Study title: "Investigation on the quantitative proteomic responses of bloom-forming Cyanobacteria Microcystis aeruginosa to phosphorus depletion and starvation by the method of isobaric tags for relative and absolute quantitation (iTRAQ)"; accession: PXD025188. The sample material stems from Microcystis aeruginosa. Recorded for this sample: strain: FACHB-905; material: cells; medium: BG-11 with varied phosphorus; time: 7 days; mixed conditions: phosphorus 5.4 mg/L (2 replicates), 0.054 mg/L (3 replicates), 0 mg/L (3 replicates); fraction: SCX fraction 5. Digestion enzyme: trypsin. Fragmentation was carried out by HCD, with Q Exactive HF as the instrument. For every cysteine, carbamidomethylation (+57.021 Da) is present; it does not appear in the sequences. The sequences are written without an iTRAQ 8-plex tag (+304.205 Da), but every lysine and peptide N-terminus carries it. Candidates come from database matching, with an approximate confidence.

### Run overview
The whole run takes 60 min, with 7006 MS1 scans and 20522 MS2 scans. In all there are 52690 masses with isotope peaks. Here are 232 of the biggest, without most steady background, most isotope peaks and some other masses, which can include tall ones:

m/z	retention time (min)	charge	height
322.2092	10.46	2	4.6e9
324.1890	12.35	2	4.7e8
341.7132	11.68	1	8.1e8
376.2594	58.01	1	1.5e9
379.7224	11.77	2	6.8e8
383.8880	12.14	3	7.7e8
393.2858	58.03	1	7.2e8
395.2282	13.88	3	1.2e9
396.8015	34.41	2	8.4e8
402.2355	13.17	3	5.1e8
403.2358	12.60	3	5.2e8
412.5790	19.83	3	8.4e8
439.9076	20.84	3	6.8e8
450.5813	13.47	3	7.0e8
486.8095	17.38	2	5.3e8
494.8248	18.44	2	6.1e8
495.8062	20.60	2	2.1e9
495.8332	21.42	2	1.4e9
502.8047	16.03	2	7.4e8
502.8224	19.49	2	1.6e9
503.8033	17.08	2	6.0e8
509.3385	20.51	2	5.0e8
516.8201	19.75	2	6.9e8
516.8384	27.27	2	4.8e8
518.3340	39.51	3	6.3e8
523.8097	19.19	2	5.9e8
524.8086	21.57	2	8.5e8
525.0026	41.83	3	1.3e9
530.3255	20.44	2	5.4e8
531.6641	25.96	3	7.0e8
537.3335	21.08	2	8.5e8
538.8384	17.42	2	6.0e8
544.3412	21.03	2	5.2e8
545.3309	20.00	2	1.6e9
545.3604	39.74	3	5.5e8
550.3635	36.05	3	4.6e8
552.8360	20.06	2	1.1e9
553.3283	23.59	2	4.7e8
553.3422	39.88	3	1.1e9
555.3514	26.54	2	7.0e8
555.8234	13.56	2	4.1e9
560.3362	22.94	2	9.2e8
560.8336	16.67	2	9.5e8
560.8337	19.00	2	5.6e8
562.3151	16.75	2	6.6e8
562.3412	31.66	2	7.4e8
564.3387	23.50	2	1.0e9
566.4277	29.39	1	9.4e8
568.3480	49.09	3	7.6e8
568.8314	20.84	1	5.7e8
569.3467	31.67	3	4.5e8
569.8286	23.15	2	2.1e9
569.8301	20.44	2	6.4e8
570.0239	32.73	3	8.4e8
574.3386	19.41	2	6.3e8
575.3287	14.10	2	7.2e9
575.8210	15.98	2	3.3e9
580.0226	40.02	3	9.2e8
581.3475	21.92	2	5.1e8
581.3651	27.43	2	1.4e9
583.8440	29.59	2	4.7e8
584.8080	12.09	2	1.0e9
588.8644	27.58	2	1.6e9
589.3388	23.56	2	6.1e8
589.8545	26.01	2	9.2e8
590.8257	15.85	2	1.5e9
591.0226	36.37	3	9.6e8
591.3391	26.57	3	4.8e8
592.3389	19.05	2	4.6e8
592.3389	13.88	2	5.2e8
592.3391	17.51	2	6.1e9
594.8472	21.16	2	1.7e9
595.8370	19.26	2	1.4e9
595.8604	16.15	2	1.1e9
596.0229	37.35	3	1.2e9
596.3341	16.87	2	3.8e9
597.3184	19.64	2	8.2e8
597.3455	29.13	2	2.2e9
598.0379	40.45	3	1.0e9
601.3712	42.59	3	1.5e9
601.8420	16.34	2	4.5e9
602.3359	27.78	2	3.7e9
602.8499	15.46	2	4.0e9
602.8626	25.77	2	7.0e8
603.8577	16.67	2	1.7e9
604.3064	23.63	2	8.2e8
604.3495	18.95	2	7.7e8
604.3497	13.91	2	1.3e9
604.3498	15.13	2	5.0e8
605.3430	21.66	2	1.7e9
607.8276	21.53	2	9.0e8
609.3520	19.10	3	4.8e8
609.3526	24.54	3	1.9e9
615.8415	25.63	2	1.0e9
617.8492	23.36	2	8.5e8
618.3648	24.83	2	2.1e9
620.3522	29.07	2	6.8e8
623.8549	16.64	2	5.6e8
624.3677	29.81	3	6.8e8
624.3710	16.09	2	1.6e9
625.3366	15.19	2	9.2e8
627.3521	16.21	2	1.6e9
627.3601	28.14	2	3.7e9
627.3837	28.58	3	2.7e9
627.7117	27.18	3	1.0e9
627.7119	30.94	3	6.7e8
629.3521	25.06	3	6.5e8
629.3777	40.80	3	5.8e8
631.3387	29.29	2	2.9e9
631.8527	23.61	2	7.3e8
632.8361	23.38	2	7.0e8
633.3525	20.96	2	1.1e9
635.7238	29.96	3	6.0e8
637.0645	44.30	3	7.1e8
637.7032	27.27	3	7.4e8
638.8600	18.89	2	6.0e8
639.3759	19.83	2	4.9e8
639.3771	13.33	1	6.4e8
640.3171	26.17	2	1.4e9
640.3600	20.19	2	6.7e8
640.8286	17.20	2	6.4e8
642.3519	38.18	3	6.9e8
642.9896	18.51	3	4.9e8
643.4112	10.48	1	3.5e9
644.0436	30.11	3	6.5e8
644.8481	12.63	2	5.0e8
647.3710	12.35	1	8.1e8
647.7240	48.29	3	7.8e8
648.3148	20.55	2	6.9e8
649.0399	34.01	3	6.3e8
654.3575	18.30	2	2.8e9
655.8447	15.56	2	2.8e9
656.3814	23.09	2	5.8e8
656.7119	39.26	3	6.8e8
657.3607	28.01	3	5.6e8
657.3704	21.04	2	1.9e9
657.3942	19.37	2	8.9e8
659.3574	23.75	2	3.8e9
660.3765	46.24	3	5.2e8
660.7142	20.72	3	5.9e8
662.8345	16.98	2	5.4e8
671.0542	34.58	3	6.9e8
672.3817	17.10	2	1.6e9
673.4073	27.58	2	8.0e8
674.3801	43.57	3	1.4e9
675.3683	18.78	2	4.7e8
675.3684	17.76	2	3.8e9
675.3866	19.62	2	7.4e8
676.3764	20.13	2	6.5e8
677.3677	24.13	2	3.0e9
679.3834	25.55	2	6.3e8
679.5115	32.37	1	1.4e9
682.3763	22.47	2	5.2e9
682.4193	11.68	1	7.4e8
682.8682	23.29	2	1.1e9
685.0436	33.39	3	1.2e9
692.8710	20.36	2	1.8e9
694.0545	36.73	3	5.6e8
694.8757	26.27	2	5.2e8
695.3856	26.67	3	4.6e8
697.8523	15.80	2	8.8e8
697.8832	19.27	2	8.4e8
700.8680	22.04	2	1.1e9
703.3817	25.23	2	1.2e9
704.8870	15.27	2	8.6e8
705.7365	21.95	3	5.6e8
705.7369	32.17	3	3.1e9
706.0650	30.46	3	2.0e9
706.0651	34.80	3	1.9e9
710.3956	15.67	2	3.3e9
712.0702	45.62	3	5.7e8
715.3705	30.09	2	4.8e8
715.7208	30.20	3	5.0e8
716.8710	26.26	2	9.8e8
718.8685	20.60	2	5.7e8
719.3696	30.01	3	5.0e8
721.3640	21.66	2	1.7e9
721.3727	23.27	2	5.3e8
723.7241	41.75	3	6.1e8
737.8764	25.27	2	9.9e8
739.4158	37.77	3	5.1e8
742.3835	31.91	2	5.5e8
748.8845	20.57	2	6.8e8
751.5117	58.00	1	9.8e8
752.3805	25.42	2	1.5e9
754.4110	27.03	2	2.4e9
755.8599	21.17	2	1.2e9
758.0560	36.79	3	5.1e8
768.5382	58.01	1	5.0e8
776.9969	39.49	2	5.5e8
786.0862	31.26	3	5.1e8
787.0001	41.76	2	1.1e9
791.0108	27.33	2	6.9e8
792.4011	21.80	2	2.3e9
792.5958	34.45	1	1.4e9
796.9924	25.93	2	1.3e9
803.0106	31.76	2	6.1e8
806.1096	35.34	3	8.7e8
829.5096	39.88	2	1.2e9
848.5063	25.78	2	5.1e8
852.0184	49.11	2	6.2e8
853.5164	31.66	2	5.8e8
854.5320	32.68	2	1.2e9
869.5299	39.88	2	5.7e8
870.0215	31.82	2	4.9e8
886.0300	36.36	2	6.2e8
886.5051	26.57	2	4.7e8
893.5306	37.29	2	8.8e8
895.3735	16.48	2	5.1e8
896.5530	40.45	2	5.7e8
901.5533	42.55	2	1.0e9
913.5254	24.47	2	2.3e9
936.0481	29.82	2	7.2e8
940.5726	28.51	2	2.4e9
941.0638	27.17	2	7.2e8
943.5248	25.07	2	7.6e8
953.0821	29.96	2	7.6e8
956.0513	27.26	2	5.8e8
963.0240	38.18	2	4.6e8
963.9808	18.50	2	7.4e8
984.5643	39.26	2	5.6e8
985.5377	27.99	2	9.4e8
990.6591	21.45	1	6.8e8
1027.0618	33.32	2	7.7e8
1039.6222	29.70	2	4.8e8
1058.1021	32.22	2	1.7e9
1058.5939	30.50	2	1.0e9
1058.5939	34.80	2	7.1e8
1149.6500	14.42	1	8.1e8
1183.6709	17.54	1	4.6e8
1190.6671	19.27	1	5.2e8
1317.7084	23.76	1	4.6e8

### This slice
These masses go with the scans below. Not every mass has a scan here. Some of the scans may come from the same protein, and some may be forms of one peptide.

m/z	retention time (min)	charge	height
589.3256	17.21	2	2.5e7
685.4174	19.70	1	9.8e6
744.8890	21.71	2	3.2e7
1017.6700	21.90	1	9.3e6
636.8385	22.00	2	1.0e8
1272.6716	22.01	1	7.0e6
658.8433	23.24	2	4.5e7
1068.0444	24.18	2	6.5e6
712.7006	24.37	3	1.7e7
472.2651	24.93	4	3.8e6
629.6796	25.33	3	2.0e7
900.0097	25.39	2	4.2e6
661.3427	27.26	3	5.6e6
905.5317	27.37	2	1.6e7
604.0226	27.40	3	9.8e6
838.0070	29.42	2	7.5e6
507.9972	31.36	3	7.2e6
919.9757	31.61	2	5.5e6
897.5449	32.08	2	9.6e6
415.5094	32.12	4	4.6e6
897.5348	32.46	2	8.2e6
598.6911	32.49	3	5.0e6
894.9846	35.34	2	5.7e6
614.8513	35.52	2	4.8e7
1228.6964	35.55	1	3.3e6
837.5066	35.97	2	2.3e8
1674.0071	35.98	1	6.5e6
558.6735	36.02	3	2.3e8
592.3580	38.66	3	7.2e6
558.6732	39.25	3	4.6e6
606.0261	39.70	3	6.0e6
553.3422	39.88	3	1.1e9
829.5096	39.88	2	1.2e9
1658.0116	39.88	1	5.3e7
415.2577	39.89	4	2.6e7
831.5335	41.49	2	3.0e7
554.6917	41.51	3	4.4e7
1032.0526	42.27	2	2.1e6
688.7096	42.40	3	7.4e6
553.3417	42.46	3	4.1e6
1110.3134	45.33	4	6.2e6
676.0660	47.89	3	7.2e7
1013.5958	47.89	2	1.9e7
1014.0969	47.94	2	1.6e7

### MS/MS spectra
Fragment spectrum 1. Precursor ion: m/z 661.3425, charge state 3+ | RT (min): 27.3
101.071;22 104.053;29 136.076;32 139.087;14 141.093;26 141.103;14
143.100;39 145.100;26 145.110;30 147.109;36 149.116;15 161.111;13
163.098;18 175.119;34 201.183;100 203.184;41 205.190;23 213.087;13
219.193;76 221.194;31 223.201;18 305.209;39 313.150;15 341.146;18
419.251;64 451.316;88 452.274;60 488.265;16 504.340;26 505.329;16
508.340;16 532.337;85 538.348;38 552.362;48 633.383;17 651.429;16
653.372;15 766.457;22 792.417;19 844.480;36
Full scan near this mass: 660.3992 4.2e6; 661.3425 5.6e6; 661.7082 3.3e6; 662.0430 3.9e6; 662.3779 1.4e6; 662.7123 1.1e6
Peptide: FPDQLCTYDSK (secure, 99%)
Fragment matches:
y1: 451.316
y2: 538.348
y3: 653.372
b1: 452.274
b4: 792.417
imm. Q: 101.071
imm. Y: 136.076
whole tag: 305.209

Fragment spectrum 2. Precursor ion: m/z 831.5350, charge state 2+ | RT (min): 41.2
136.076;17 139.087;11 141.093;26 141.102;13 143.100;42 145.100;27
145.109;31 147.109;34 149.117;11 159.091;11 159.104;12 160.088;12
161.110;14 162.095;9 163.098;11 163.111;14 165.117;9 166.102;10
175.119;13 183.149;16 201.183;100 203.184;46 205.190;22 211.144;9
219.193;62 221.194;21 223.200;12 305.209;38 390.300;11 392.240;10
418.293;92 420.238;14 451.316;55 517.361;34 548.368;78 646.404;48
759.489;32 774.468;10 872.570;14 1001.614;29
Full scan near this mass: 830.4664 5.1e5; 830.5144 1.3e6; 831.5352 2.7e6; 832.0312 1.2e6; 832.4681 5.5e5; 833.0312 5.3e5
Peptide: LVEIIELPK (secure, 99%)
Fragment matches:
y1: 451.316
y2: 548.368
b1: 418.293
b2: 517.361
b3: 646.404
b4: 759.489
b5: 872.570
b6: 1001.614
a1: 390.300
whole tag: 305.209

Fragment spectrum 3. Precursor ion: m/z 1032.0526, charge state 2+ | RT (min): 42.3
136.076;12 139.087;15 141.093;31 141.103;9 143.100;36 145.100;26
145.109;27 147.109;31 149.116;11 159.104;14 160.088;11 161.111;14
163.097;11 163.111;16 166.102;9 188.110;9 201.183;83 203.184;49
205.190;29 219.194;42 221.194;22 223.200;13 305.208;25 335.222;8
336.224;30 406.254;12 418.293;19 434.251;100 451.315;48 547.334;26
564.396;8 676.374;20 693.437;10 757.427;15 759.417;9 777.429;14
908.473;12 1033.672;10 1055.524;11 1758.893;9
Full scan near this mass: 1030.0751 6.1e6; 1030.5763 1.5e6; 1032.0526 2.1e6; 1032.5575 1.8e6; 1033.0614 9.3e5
Peptide: EIETMFSLDELK (probable, 90%)
Fragment matches:
y1: 451.315
y2: 564.396
y3: 693.437
b1: 434.251
b2: 547.334
b3: 676.374
b4: 777.429
b6: 1055.524
b4-H2O: 759.417
a1: 406.254
whole tag: 305.208

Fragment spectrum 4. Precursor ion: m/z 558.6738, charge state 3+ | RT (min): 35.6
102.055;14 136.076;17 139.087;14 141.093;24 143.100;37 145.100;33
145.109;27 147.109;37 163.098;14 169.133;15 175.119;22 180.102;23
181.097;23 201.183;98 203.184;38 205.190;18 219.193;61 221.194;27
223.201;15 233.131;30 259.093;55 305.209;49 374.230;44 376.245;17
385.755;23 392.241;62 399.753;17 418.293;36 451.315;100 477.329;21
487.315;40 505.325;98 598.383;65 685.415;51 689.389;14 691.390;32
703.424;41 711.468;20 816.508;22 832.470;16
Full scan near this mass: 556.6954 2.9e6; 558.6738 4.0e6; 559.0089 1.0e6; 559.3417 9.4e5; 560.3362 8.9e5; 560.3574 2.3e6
Peptide: SIPTLM(ox)IFK (secure, 99%)
Fragment matches:
y1: 451.315
y2: 598.383
y3: 711.468
b1: 392.241
b2: 505.325
b4: 703.424
b5: 816.508
b2-H2O: 487.315
b4-H2O: 685.415
a2: 477.329
whole tag: 305.209

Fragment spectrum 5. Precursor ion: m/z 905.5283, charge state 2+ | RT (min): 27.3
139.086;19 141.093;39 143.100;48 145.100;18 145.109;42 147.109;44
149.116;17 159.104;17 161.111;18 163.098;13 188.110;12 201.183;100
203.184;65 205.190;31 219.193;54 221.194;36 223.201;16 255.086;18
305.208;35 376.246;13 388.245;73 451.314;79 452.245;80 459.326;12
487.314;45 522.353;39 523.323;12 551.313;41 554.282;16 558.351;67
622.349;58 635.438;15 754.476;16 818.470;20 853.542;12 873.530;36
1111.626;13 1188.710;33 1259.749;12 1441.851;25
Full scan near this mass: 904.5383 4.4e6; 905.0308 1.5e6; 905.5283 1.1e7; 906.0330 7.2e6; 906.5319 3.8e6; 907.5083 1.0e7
Peptide: M(ox)VAPVVEEIAK (secure, 99%)
Fragment matches:
y1: 451.314
y2: 522.353
y3: 635.438
y8: 1188.710
y9: 1259.749
b1: 452.245
b2: 551.313
b3: 622.349
b5: 818.470
b2-CH4SO: 487.314
b3-CH4SO: 558.351
b5-CH4SO: 754.476
b6-CH4SO: 853.542
b8-CH4SO: 1111.626
a2: 523.323
p-CH4SO++: 873.530
internal PVVEE: 554.282
whole tag: 305.208

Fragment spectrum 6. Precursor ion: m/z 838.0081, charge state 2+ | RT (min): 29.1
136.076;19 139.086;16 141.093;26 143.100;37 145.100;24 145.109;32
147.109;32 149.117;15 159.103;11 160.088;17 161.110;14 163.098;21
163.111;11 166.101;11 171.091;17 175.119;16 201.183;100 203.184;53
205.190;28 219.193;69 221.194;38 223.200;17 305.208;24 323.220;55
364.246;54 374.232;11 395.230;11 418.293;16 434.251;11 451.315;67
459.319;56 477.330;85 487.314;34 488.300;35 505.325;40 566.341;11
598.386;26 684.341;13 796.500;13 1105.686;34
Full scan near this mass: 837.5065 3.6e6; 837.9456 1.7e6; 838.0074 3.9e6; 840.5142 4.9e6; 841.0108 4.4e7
Peptide: SIPTLM(ox)IFK at M+1 (uncertain, 40%); or none of these (uncertain, 60%)
Fragment matches:
y1: 451.315
y2: 598.386
b2: 505.325
y7-CH4SO: 1105.686
b2-H2O: 487.314
a1: 364.246
a2: 477.330

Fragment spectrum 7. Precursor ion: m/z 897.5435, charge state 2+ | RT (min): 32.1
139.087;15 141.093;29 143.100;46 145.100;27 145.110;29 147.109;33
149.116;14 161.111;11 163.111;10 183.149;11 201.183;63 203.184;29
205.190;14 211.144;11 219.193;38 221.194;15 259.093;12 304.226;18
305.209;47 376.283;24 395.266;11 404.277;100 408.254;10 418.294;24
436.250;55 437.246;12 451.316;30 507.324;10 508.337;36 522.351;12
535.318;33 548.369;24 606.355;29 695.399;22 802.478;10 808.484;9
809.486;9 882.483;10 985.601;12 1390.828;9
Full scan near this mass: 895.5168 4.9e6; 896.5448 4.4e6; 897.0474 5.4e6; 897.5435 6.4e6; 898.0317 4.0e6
Peptide: MVAPVVEEIAK (probable, 90%)
Fragment matches:
y1: 451.316
y2: 522.351
b1: 436.250
b2: 535.318
b3: 606.355
b5: 802.478
a1: 408.254
a2: 507.324
whole tag: 305.209

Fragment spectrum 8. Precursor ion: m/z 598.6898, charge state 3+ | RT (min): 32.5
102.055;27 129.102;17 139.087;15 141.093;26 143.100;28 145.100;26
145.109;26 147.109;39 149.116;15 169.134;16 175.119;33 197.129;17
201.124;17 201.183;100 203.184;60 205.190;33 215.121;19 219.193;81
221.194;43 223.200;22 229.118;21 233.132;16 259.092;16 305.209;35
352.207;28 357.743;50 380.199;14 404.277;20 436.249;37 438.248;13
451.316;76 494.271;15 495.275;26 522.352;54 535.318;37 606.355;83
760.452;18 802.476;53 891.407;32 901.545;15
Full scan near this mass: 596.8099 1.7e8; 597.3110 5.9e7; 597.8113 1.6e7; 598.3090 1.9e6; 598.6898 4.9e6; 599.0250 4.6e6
The same neutral mass as scan 7, at another charge and at about the same time. Shared peaks include that scan's b1, b2, b3, b5, y1 and y2.
Peptide: MVAPVVEEIAK (secure, 99%)
Fragment matches:
y1: 451.316
y2: 522.352
b1: 436.249
b2: 535.318
b3: 606.355
b5: 802.476
b6: 901.545
imm. E: 102.055
whole tag: 305.209

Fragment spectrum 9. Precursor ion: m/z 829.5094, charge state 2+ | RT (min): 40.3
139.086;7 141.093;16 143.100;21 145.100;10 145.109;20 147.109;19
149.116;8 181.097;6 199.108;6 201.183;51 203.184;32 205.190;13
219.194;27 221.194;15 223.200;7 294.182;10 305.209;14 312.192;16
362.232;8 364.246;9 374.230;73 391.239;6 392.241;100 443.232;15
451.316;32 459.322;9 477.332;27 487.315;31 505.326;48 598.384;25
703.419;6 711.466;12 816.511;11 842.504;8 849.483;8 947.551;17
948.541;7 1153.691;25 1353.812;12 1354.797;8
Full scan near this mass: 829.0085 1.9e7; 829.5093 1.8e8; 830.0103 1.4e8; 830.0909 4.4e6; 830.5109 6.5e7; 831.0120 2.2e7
Relative to scan 4, this peptide measures about 16.00 Da lighter. Shared peaks include scan 4's b1, b2, b4, b5, y1, y2 and y3.
Peptide: SIPTLMIFK (secure, 99%)
Fragment matches:
y1: 451.316
y2: 598.384
y3: 711.466
y4: 842.504
y7: 1153.691
b1: 392.241
b2: 505.326
b4: 703.419
b5: 816.511
b6: 947.551
b2-H2O: 487.315
a1: 364.246
a2: 477.332
internal PT-H2O: 181.097
internal PT: 199.108
internal IPT-H2O: 294.182
internal IPT: 312.192
internal PTLM: 443.232
whole tag: 305.209

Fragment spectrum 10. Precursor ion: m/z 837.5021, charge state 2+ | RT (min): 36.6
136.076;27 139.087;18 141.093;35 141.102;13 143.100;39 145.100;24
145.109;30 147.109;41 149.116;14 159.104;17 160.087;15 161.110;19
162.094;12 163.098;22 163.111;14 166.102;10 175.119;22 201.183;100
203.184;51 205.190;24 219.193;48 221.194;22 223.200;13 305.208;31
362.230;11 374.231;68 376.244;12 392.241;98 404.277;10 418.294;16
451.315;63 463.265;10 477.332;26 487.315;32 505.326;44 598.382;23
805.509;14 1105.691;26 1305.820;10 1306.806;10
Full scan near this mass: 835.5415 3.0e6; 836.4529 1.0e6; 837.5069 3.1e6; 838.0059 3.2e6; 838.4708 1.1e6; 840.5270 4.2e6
Same neutral mass as scan 4, at another charge. The peaks in common include scan 4's b1, b2, y1 and y2.
Peptide: SIPTLM(ox)IFK (probable, 90%)
Fragment matches:
y1: 451.315
y2: 598.382
b1: 392.241
b2: 505.326
y7-CH4SO: 1105.691
b2-H2O: 487.315
a2: 477.332
p-CH4SO++: 805.509

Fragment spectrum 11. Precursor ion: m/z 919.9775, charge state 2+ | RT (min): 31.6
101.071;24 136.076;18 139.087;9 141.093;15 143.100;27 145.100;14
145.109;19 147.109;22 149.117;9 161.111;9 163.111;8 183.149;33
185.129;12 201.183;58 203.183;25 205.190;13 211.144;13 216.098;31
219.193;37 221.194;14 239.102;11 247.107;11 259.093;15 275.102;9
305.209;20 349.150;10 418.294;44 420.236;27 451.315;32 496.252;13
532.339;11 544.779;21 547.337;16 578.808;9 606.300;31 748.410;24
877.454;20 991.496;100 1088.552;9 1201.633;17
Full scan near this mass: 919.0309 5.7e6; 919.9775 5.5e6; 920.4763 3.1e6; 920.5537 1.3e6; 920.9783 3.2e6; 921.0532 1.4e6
Peptide: LNTDENPIIASQYG (secure, 99%)
Fragment matches:
y2: 239.102
b1: 418.294
b2: 532.339
b4: 748.410
b5: 877.454
b6: 991.496
b7: 1088.552
b8: 1201.633
y3-H2O: 349.150
imm. Q: 101.071
imm. Y: 136.076
whole tag: 305.209

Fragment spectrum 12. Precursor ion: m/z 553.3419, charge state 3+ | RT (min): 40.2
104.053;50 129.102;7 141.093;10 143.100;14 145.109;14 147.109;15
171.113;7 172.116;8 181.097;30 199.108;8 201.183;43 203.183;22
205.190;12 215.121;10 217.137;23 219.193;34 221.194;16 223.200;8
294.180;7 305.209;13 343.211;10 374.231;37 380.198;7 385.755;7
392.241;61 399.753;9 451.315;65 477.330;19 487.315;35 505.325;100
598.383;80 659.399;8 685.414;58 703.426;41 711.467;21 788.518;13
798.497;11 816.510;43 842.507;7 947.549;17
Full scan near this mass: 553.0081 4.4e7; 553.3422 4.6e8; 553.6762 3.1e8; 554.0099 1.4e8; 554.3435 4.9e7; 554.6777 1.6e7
The same neutral mass as scan 9, at another charge and at about the same time. The peaks in common include that scan's b2, b4, b5, b6, y1, y2, y3 and y4.
Peptide: SIPTLMIFK (secure, 99%)
Fragment matches:
y1: 451.315
y2: 598.383
y3: 711.467
y4: 842.507
b1: 392.241
b2: 505.325
b4: 703.426
b5: 816.510
b6: 947.549
b2-H2O: 487.315
b4-H2O: 685.414
b5-H2O: 798.497
a2: 477.330
a5: 788.518
internal PT-CO: 171.113
internal PT-H2O: 181.097
internal PT: 199.108
imm. M: 104.053
whole tag: 305.209

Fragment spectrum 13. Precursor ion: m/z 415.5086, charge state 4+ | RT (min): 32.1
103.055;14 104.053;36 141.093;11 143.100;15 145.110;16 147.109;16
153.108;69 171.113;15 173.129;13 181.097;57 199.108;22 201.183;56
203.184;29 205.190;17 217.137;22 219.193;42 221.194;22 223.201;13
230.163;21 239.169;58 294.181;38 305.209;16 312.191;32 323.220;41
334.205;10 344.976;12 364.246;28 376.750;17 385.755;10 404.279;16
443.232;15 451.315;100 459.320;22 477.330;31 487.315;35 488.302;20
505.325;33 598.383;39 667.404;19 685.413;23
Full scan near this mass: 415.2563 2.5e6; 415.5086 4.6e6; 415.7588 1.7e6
Peptide: SIPTLMIFK at M+1 (uncertain, 45%); or none of these (uncertain, 55%)
Fragment matches:
y1: 451.315
y2: 598.383
b2: 505.325
b2-H2O: 487.315
b4-H2O: 685.413
a1: 364.246
a2: 477.330
internal IPT-H2O: 294.181
internal IPT: 312.191
internal PTLM: 443.232
imm. M: 104.053

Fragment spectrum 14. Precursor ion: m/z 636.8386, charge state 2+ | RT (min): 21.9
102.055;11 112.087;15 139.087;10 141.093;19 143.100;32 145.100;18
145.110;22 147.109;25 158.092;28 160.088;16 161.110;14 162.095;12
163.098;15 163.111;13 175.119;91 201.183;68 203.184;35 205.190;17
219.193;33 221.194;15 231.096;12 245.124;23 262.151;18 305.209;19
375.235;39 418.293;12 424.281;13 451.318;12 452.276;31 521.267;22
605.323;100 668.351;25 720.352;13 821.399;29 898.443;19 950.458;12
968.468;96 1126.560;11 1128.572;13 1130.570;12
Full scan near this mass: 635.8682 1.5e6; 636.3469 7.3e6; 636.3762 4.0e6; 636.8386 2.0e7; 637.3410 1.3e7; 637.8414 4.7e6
Peptide: FTDTELSR (secure, 99%)
Fragment matches:
y1: 175.119
y2: 262.151
y3: 375.235
y5: 605.323
y6: 720.352
y7: 821.399
b1: 452.276
b3: 668.351
b5: 898.443
y1-NH3: 158.092
y2-NH3: 245.124
a1: 424.281
internal TE: 231.096
imm. E: 102.055
imm. R-NH3: 112.087
whole tag: 305.209

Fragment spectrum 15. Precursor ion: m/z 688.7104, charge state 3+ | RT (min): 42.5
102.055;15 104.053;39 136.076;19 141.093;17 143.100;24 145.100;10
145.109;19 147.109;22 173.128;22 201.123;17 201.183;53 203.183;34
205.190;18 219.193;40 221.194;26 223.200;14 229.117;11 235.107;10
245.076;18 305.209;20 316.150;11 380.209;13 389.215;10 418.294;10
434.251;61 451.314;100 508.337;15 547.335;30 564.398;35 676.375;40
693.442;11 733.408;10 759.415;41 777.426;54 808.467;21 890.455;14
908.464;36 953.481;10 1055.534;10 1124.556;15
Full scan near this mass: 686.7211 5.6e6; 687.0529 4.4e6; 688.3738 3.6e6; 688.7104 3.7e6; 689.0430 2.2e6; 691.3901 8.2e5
Peptide: EIETMFSLDELK at M+1 (secure, 99%)
Fragment matches:
y1: 451.314
y2: 564.398
y3: 693.442
y4: 808.467
b1: 434.251
b2: 547.335
b3: 676.375
b4: 777.426
b5: 908.464
b6: 1055.534
b4-H2O: 759.415
b5-H2O: 890.455
b7-H2O: 1124.556
internal SL-CO: 173.128
internal SL: 201.123
internal LD: 229.117
internal FS: 235.107
internal DE: 245.076
internal SLD: 316.150
imm. E: 102.055
imm. M: 104.053
whole tag: 305.209

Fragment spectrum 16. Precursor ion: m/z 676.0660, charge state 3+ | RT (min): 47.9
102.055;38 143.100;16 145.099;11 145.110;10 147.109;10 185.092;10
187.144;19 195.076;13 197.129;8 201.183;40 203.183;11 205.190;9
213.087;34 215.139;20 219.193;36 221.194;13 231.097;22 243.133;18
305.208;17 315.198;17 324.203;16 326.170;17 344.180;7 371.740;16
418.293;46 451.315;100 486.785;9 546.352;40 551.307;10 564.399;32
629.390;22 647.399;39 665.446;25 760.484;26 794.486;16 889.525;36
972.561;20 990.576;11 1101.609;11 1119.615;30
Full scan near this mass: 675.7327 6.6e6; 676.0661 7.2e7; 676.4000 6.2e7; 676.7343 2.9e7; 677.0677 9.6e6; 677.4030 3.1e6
Peptide: LQTLETELETLK (secure, 99%)
Fragment matches:
y1: 451.315
y2: 564.399
y3: 665.446
y4: 794.486
b1: 418.293
b2: 546.352
b3: 647.399
b4: 760.484
b5: 889.525
b6: 990.576
b7: 1119.615
b3-H2O: 629.390
b6-H2O: 972.561
b7-H2O: 1101.609
internal TL-CO: 187.144
internal TL-H2O: 197.129
internal ET-H2O: 213.087
internal TL: 215.139
internal ET: 231.097
internal LE: 243.133
internal TLE-H2O: 326.170
internal TLE: 344.180
imm. E: 102.055
whole tag: 305.208

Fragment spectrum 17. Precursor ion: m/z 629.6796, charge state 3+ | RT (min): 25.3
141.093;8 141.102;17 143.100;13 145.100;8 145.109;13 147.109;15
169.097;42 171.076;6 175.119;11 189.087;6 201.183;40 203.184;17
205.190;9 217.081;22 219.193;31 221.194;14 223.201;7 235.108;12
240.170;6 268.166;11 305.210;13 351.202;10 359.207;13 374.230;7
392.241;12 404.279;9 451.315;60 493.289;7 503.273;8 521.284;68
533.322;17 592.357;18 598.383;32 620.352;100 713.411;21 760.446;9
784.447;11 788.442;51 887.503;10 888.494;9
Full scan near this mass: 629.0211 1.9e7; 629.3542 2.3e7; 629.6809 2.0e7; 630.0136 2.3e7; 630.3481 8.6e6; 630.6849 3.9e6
Peptide: SEVPAVTDAN(deam)FK (secure, 99%)
Fragment matches:
y1: 451.315
y2: 598.383
y3: 713.411
y4: 784.447
b1: 392.241
b2: 521.284
b3: 620.352
b5: 788.442
b6: 887.503
b2-H2O: 503.273
a2: 493.289
a3: 592.357
a5: 760.446
internal PA-CO: 141.102
internal PA: 169.097
internal TD-CO: 189.087
internal TD: 217.081
internal VPA: 268.166
whole tag: 305.210

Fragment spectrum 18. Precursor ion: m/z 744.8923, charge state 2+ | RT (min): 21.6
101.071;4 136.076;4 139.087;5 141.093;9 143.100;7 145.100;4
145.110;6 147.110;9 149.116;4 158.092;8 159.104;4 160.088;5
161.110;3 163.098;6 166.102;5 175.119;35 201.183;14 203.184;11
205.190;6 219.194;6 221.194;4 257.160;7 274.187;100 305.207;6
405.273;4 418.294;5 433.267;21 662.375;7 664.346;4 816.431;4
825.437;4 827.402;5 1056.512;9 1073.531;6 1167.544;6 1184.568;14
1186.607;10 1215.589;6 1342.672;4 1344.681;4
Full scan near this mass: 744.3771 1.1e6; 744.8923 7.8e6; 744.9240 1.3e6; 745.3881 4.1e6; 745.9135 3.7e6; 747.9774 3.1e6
Peptide: QTQYFQDVR (secure, 99%)
Fragment matches:
y1: 175.119
y2: 274.187
y5: 664.346
y6: 827.402
y8: 1056.512
b1: 433.267
b3: 662.375
b4: 825.437
b7: 1215.589
y1-NH3: 158.092
y2-NH3: 257.160
a1: 405.273
imm. Q: 101.071
imm. Y: 136.076

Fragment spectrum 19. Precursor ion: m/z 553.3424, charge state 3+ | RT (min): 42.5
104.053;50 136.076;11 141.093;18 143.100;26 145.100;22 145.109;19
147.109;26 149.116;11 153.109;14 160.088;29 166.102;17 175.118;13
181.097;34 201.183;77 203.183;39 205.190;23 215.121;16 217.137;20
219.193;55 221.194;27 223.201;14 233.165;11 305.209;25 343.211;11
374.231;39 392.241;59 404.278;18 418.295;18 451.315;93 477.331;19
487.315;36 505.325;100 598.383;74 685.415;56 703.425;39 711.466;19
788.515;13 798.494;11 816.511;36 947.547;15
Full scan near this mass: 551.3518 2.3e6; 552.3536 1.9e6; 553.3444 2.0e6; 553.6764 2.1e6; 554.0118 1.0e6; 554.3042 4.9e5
The same neutral mass as scan 9, at another charge, but 2 min later. The peaks in common include scan 9's b1, b2, b4, b5, b6, y1, y2 and y3.
Peptide: SIPTLMIFK (secure, 99%)
Fragment matches:
y1: 451.315
y2: 598.383
y3: 711.466
b1: 392.241
b2: 505.325
b4: 703.425
b5: 816.511
b6: 947.547
b2-H2O: 487.315
b4-H2O: 685.415
b5-H2O: 798.494
a2: 477.331
a5: 788.515
imm. M: 104.053
whole tag: 305.209

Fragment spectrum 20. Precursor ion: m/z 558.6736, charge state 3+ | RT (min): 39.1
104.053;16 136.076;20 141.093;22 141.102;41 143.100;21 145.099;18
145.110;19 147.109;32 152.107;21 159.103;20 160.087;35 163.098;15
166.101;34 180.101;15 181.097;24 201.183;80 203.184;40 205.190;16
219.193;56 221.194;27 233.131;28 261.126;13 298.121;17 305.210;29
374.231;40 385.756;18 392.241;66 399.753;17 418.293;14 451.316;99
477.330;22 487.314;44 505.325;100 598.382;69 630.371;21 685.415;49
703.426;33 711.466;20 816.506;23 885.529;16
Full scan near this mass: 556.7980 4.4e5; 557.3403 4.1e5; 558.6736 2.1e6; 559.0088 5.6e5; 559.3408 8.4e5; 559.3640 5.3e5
Same precursor as scan 4, but 4 min later. Shared peaks include that scan's b1, b2, b4, b5, y1, y2 and y3.
Peptide: SIPTLM(ox)IFK (secure, 99%)
Fragment matches:
y1: 451.316
y2: 598.382
y3: 711.466
b1: 392.241
b2: 505.325
b4: 703.426
b5: 816.506
b2-H2O: 487.314
b4-H2O: 685.415
a2: 477.330
internal LM(ox)-CO: 233.131
internal LM(ox): 261.126
imm. M: 104.053
whole tag: 305.210

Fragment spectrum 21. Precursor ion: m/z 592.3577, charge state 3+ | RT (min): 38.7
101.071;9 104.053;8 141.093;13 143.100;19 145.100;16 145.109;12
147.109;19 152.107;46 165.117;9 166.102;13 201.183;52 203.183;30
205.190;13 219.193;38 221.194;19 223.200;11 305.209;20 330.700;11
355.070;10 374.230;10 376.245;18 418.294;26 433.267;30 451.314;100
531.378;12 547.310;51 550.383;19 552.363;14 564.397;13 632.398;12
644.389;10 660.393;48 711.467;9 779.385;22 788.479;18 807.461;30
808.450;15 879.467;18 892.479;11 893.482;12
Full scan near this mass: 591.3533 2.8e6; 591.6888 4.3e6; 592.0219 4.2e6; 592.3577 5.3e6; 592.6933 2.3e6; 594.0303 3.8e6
Peptide: QMSQLVAFIK at M+2 (secure, 99%)
Fragment matches:
y1: 451.314
y2: 564.397
y3: 711.467
b1: 433.267
b5: 892.479
imm. Q: 101.071
imm. M: 104.053
whole tag: 305.209
b5 iso1: 893.482

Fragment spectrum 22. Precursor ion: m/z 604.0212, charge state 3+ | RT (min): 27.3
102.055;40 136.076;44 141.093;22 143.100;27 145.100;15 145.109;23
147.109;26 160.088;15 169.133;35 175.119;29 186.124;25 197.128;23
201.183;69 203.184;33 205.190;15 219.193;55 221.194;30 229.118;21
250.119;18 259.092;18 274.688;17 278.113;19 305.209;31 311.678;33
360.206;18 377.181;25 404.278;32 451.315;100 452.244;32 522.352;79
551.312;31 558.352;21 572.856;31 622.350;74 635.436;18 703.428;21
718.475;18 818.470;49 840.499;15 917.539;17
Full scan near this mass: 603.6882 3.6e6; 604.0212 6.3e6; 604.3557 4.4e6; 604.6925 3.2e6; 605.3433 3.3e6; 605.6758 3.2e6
Same neutral mass as scan 5, at another charge and at about the same time. Shared peaks include scan 5's b1, b2, b3, b5, y1, y2 and y3.
Peptide: M(ox)VAPVVEEIAK (secure, 99%)
Fragment matches:
y1: 451.315
y2: 522.352
y3: 635.436
b1: 452.244
b2: 551.312
b3: 622.350
b5: 818.470
b6: 917.539
b3-CH4SO: 558.352
imm. E: 102.055
whole tag: 305.209

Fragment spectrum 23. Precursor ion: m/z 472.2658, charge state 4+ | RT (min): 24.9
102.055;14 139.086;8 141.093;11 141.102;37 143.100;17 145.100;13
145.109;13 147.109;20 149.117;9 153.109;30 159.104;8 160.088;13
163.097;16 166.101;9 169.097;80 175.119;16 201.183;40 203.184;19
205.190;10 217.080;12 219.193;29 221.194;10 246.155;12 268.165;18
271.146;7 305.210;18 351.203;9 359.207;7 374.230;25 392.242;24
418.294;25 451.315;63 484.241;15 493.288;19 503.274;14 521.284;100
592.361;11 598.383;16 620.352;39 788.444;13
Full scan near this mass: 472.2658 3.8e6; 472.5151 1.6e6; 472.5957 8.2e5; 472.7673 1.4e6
Compared with scan 17, this peptide measures about 0.98 Da lighter. The peaks in common include scan 17's b1, b2, b3, b5, y1 and y2.
Peptide: SEVPAVTDANFK (secure, 99%)
Fragment matches:
y1: 451.315
y2: 598.383
b1: 392.242
b2: 521.284
b3: 620.352
b5: 788.444
b2-H2O: 503.274
a2: 493.288
a3: 592.361
internal VPA: 268.165
internal PAVTD: 484.241
imm. E: 102.055
whole tag: 305.210

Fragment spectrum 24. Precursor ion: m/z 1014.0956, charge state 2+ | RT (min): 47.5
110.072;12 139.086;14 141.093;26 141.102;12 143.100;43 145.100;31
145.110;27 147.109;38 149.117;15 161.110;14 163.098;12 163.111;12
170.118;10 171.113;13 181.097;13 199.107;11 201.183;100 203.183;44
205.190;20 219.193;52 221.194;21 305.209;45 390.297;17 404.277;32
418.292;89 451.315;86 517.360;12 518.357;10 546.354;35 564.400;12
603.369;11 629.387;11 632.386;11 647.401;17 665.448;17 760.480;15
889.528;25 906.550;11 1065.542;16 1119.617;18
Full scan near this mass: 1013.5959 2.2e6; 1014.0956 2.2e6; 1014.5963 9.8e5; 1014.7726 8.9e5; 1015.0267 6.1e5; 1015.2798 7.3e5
Peptide: LQTLETELETLK at M+1 (secure, 99%)
Fragment matches:
y1: 451.315
y2: 564.400
y3: 665.448
b1: 418.292
b2: 546.354
b3: 647.401
b4: 760.480
b5: 889.528
b7: 1119.617
b3-H2O: 629.387
a1: 390.297
a2: 518.357

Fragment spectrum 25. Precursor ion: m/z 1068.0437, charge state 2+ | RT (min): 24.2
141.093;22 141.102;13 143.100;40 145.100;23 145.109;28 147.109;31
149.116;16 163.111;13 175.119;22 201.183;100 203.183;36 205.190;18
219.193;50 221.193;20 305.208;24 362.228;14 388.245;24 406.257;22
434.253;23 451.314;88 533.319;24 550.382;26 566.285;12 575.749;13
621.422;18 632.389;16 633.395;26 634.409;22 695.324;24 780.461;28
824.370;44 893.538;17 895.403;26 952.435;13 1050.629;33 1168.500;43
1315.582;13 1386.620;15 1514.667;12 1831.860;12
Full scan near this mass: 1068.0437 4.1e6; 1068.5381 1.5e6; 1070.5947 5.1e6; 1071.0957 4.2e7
Peptide: TCEEAGTDFAQAVK (secure, 99%)
Fragment matches:
y1: 451.314
y2: 550.382
y3: 621.422
b1: 406.257
b2: 566.285
b3: 695.324
b4: 824.370
b5: 895.403
b6: 952.435
b8: 1168.500
b9: 1315.582
b10: 1386.620
b11: 1514.667
whole tag: 305.208

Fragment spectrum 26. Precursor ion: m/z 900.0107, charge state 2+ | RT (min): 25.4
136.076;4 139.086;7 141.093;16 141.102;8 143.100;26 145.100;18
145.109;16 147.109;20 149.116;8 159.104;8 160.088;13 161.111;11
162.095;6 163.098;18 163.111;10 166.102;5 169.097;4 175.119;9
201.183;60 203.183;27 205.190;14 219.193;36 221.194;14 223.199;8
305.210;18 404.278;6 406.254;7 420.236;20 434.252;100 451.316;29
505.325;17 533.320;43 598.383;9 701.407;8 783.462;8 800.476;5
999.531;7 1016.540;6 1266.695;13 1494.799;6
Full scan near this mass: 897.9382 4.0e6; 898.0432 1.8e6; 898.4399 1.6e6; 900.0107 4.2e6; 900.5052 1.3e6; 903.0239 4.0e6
Relative to scan 23, the neutral mass is about 87.03 Da lighter. The peaks in common include that scan's y1 and y2. Shifted by that mass: scan 23's b2 to 434.252 (b1 here), b3 to 533.320 (b2 here), b5 to 701.407 (b4 here).
Peptide: EVPAVTDANFK (secure, 99%)
Fragment matches:
y1: 451.316
y2: 598.383
y4: 783.462
y6: 999.531
y9: 1266.695
b1: 434.252
b2: 533.320
b4: 701.407
b5: 800.476
b7: 1016.540
a1: 406.254
a2: 505.325
whole tag: 305.210

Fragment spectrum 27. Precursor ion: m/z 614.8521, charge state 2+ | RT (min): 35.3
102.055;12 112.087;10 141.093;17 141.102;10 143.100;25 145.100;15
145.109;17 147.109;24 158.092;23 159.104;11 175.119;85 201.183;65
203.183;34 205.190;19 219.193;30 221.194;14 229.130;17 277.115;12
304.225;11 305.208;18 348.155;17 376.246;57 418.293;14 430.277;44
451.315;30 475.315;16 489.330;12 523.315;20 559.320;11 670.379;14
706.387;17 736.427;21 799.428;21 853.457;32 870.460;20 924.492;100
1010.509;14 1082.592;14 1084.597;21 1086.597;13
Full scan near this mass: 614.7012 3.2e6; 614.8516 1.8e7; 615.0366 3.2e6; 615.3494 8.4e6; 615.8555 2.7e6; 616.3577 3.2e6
Peptide: AFFEALAR (secure, 99%)
Fragment matches:
y1: 175.119
y4: 430.277
y5: 559.320
y6: 706.387
y7: 853.457
b1: 376.246
b2: 523.315
b3: 670.379
b4: 799.428
b5: 870.460
y1-NH3: 158.092
y2-NH3: 229.130
internal FEA: 348.155
imm. E: 102.055
imm. R-NH3: 112.087

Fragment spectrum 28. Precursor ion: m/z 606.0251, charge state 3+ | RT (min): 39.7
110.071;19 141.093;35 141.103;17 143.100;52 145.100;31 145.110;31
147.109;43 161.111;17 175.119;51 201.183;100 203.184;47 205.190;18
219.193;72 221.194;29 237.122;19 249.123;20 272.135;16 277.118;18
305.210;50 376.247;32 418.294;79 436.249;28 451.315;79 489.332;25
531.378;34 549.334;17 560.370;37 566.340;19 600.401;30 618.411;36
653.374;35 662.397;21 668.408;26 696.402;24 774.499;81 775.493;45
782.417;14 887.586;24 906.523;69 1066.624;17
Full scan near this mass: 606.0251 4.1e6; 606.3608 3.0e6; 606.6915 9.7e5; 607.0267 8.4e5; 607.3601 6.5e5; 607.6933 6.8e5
Peptide: ILSVGLFESDK (secure, 99%)
Fragment matches:
y1: 451.315
y2: 566.340
y3: 653.374
y4: 782.417
b1: 418.294
b2: 531.378
b3: 618.411
b5: 774.499
b6: 887.586
b3-H2O: 600.401
whole tag: 305.210

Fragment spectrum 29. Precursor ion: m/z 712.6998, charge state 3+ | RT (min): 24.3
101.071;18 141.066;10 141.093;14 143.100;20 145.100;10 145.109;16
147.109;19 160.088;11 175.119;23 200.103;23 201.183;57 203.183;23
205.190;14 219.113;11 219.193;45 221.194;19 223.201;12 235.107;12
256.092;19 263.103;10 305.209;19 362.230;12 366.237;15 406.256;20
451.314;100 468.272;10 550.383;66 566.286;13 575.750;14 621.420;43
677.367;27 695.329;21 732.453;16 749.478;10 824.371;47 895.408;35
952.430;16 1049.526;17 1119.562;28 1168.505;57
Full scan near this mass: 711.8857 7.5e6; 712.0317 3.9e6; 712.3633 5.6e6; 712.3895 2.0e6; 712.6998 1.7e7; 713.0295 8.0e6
Peptide: TCEEAGTDFAQAVK at M+1 (secure, 99%)
Fragment matches:
y1: 451.314
y2: 550.383
y3: 621.420
y4: 749.478
b1: 406.256
b2: 566.286
b3: 695.329
b4: 824.371
b5: 895.408
b6: 952.430
b8: 1168.505
y4-NH3: 732.453
internal AQ: 200.103
internal FA: 219.113
internal DF-CO: 235.107
internal DF: 263.103
imm. Q: 101.071
whole tag: 305.209

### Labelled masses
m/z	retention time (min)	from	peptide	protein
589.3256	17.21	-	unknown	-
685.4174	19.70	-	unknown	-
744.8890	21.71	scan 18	QTQYFQDVR	Flagellar assembly protein H (B0JHW0)
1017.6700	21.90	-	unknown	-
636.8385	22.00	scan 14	FTDTELSR	pyrG
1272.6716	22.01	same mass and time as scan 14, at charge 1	FTDTELSR	pyrG
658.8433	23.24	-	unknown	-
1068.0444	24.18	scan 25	TCEEAGTDFAQAVK	Flavoprotein (B0JKC9)
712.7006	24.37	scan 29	TCEEAGTDFAQAVK at M+1	Flavoprotein (B0JKC9)
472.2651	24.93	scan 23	SEVPAVTDANFK	trxA
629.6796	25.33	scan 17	SEVPAVTDAN(deam)FK	trxA
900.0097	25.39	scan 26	EVPAVTDANFK	trxA
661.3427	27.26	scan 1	FPDQLCTYDSK	Flavoprotein (B0JKC9)
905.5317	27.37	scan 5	M(ox)VAPVVEEIAK	trxA
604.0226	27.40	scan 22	M(ox)VAPVVEEIAK	trxA
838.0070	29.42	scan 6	SIPTLM(ox)IFK at M+1 (only a guess)	trxA, if the peptide is right
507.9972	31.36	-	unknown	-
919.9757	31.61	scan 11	LNTDENPIIASQYG	trxA
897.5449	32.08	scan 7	MVAPVVEEIAK	trxA
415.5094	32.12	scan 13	SIPTLMIFK at M+1 (only a guess)	trxA, if the peptide is right
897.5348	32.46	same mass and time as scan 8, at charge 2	MVAPVVEEIAK	trxA
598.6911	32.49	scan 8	MVAPVVEEIAK	trxA
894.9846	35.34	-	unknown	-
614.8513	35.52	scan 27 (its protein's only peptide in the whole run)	AFFEALAR	mtnW (rests on one peptide)
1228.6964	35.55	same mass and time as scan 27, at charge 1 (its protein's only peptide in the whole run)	AFFEALAR	mtnW (rests on one peptide)
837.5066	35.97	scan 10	SIPTLM(ox)IFK	trxA
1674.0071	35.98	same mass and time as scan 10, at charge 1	SIPTLM(ox)IFK	trxA
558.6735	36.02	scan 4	SIPTLM(ox)IFK	trxA
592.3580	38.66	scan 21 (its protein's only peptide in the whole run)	QMSQLVAFIK at M+2	Two-component response regulator (B0JSA1) (rests on one peptide)
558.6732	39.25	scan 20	SIPTLM(ox)IFK	trxA
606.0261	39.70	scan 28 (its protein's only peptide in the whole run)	ILSVGLFESDK	Cobalamin synthesis protein cobW homolog (B0JLE4) (rests on one peptide)
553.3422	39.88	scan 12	SIPTLMIFK	trxA
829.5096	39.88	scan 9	SIPTLMIFK	trxA
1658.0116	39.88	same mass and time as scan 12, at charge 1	SIPTLMIFK	trxA
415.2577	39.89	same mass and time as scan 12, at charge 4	SIPTLMIFK	trxA
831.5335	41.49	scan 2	LVEIIELPK	pyrG
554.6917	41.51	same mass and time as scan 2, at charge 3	LVEIIELPK	pyrG
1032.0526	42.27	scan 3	EIETMFSLDELK	Flagellar assembly protein H (B0JHW0)
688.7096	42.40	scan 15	EIETMFSLDELK at M+1	Flagellar assembly protein H (B0JHW0)
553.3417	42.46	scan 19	SIPTLMIFK	trxA
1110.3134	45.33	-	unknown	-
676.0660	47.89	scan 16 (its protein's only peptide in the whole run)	LQTLETELETLK	gvpJ (rests on one peptide)
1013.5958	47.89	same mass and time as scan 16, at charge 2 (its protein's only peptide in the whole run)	LQTLETELETLK	gvpJ (rests on one peptide)
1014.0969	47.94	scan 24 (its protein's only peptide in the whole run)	LQTLETELETLK at M+1	gvpJ (rests on one peptide)

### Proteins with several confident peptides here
- Scans 1, 25 and 29: 2 peptides of Flavoprotein (MAE_61610, B0JKC9). These scans cover residues 158-168 and 391-404 of its 576 residues.
- Scans 2 and 14: 2 peptides of CTP synthase (pyrG, B0JU82). These scans cover residues 78-85 and 489-497 of its 546 residues.
- Scans 3, 15 and 18: 2 peptides of Flagellar assembly protein H (MAE_57000, B0JHW0). These scans cover residues 197-217 of its 292 residues.
- Scans 4, 5, 7, 8, 9, 10, 11, 12, 17, 19, 20, 22, 23 and 26: 5 peptides of Thioredoxin (trxA, B0JMT7). These scans cover residues 2-13, 37-47, 58-71 and 74-82 of its 110 residues. Scans 6 and 13 may belong here too.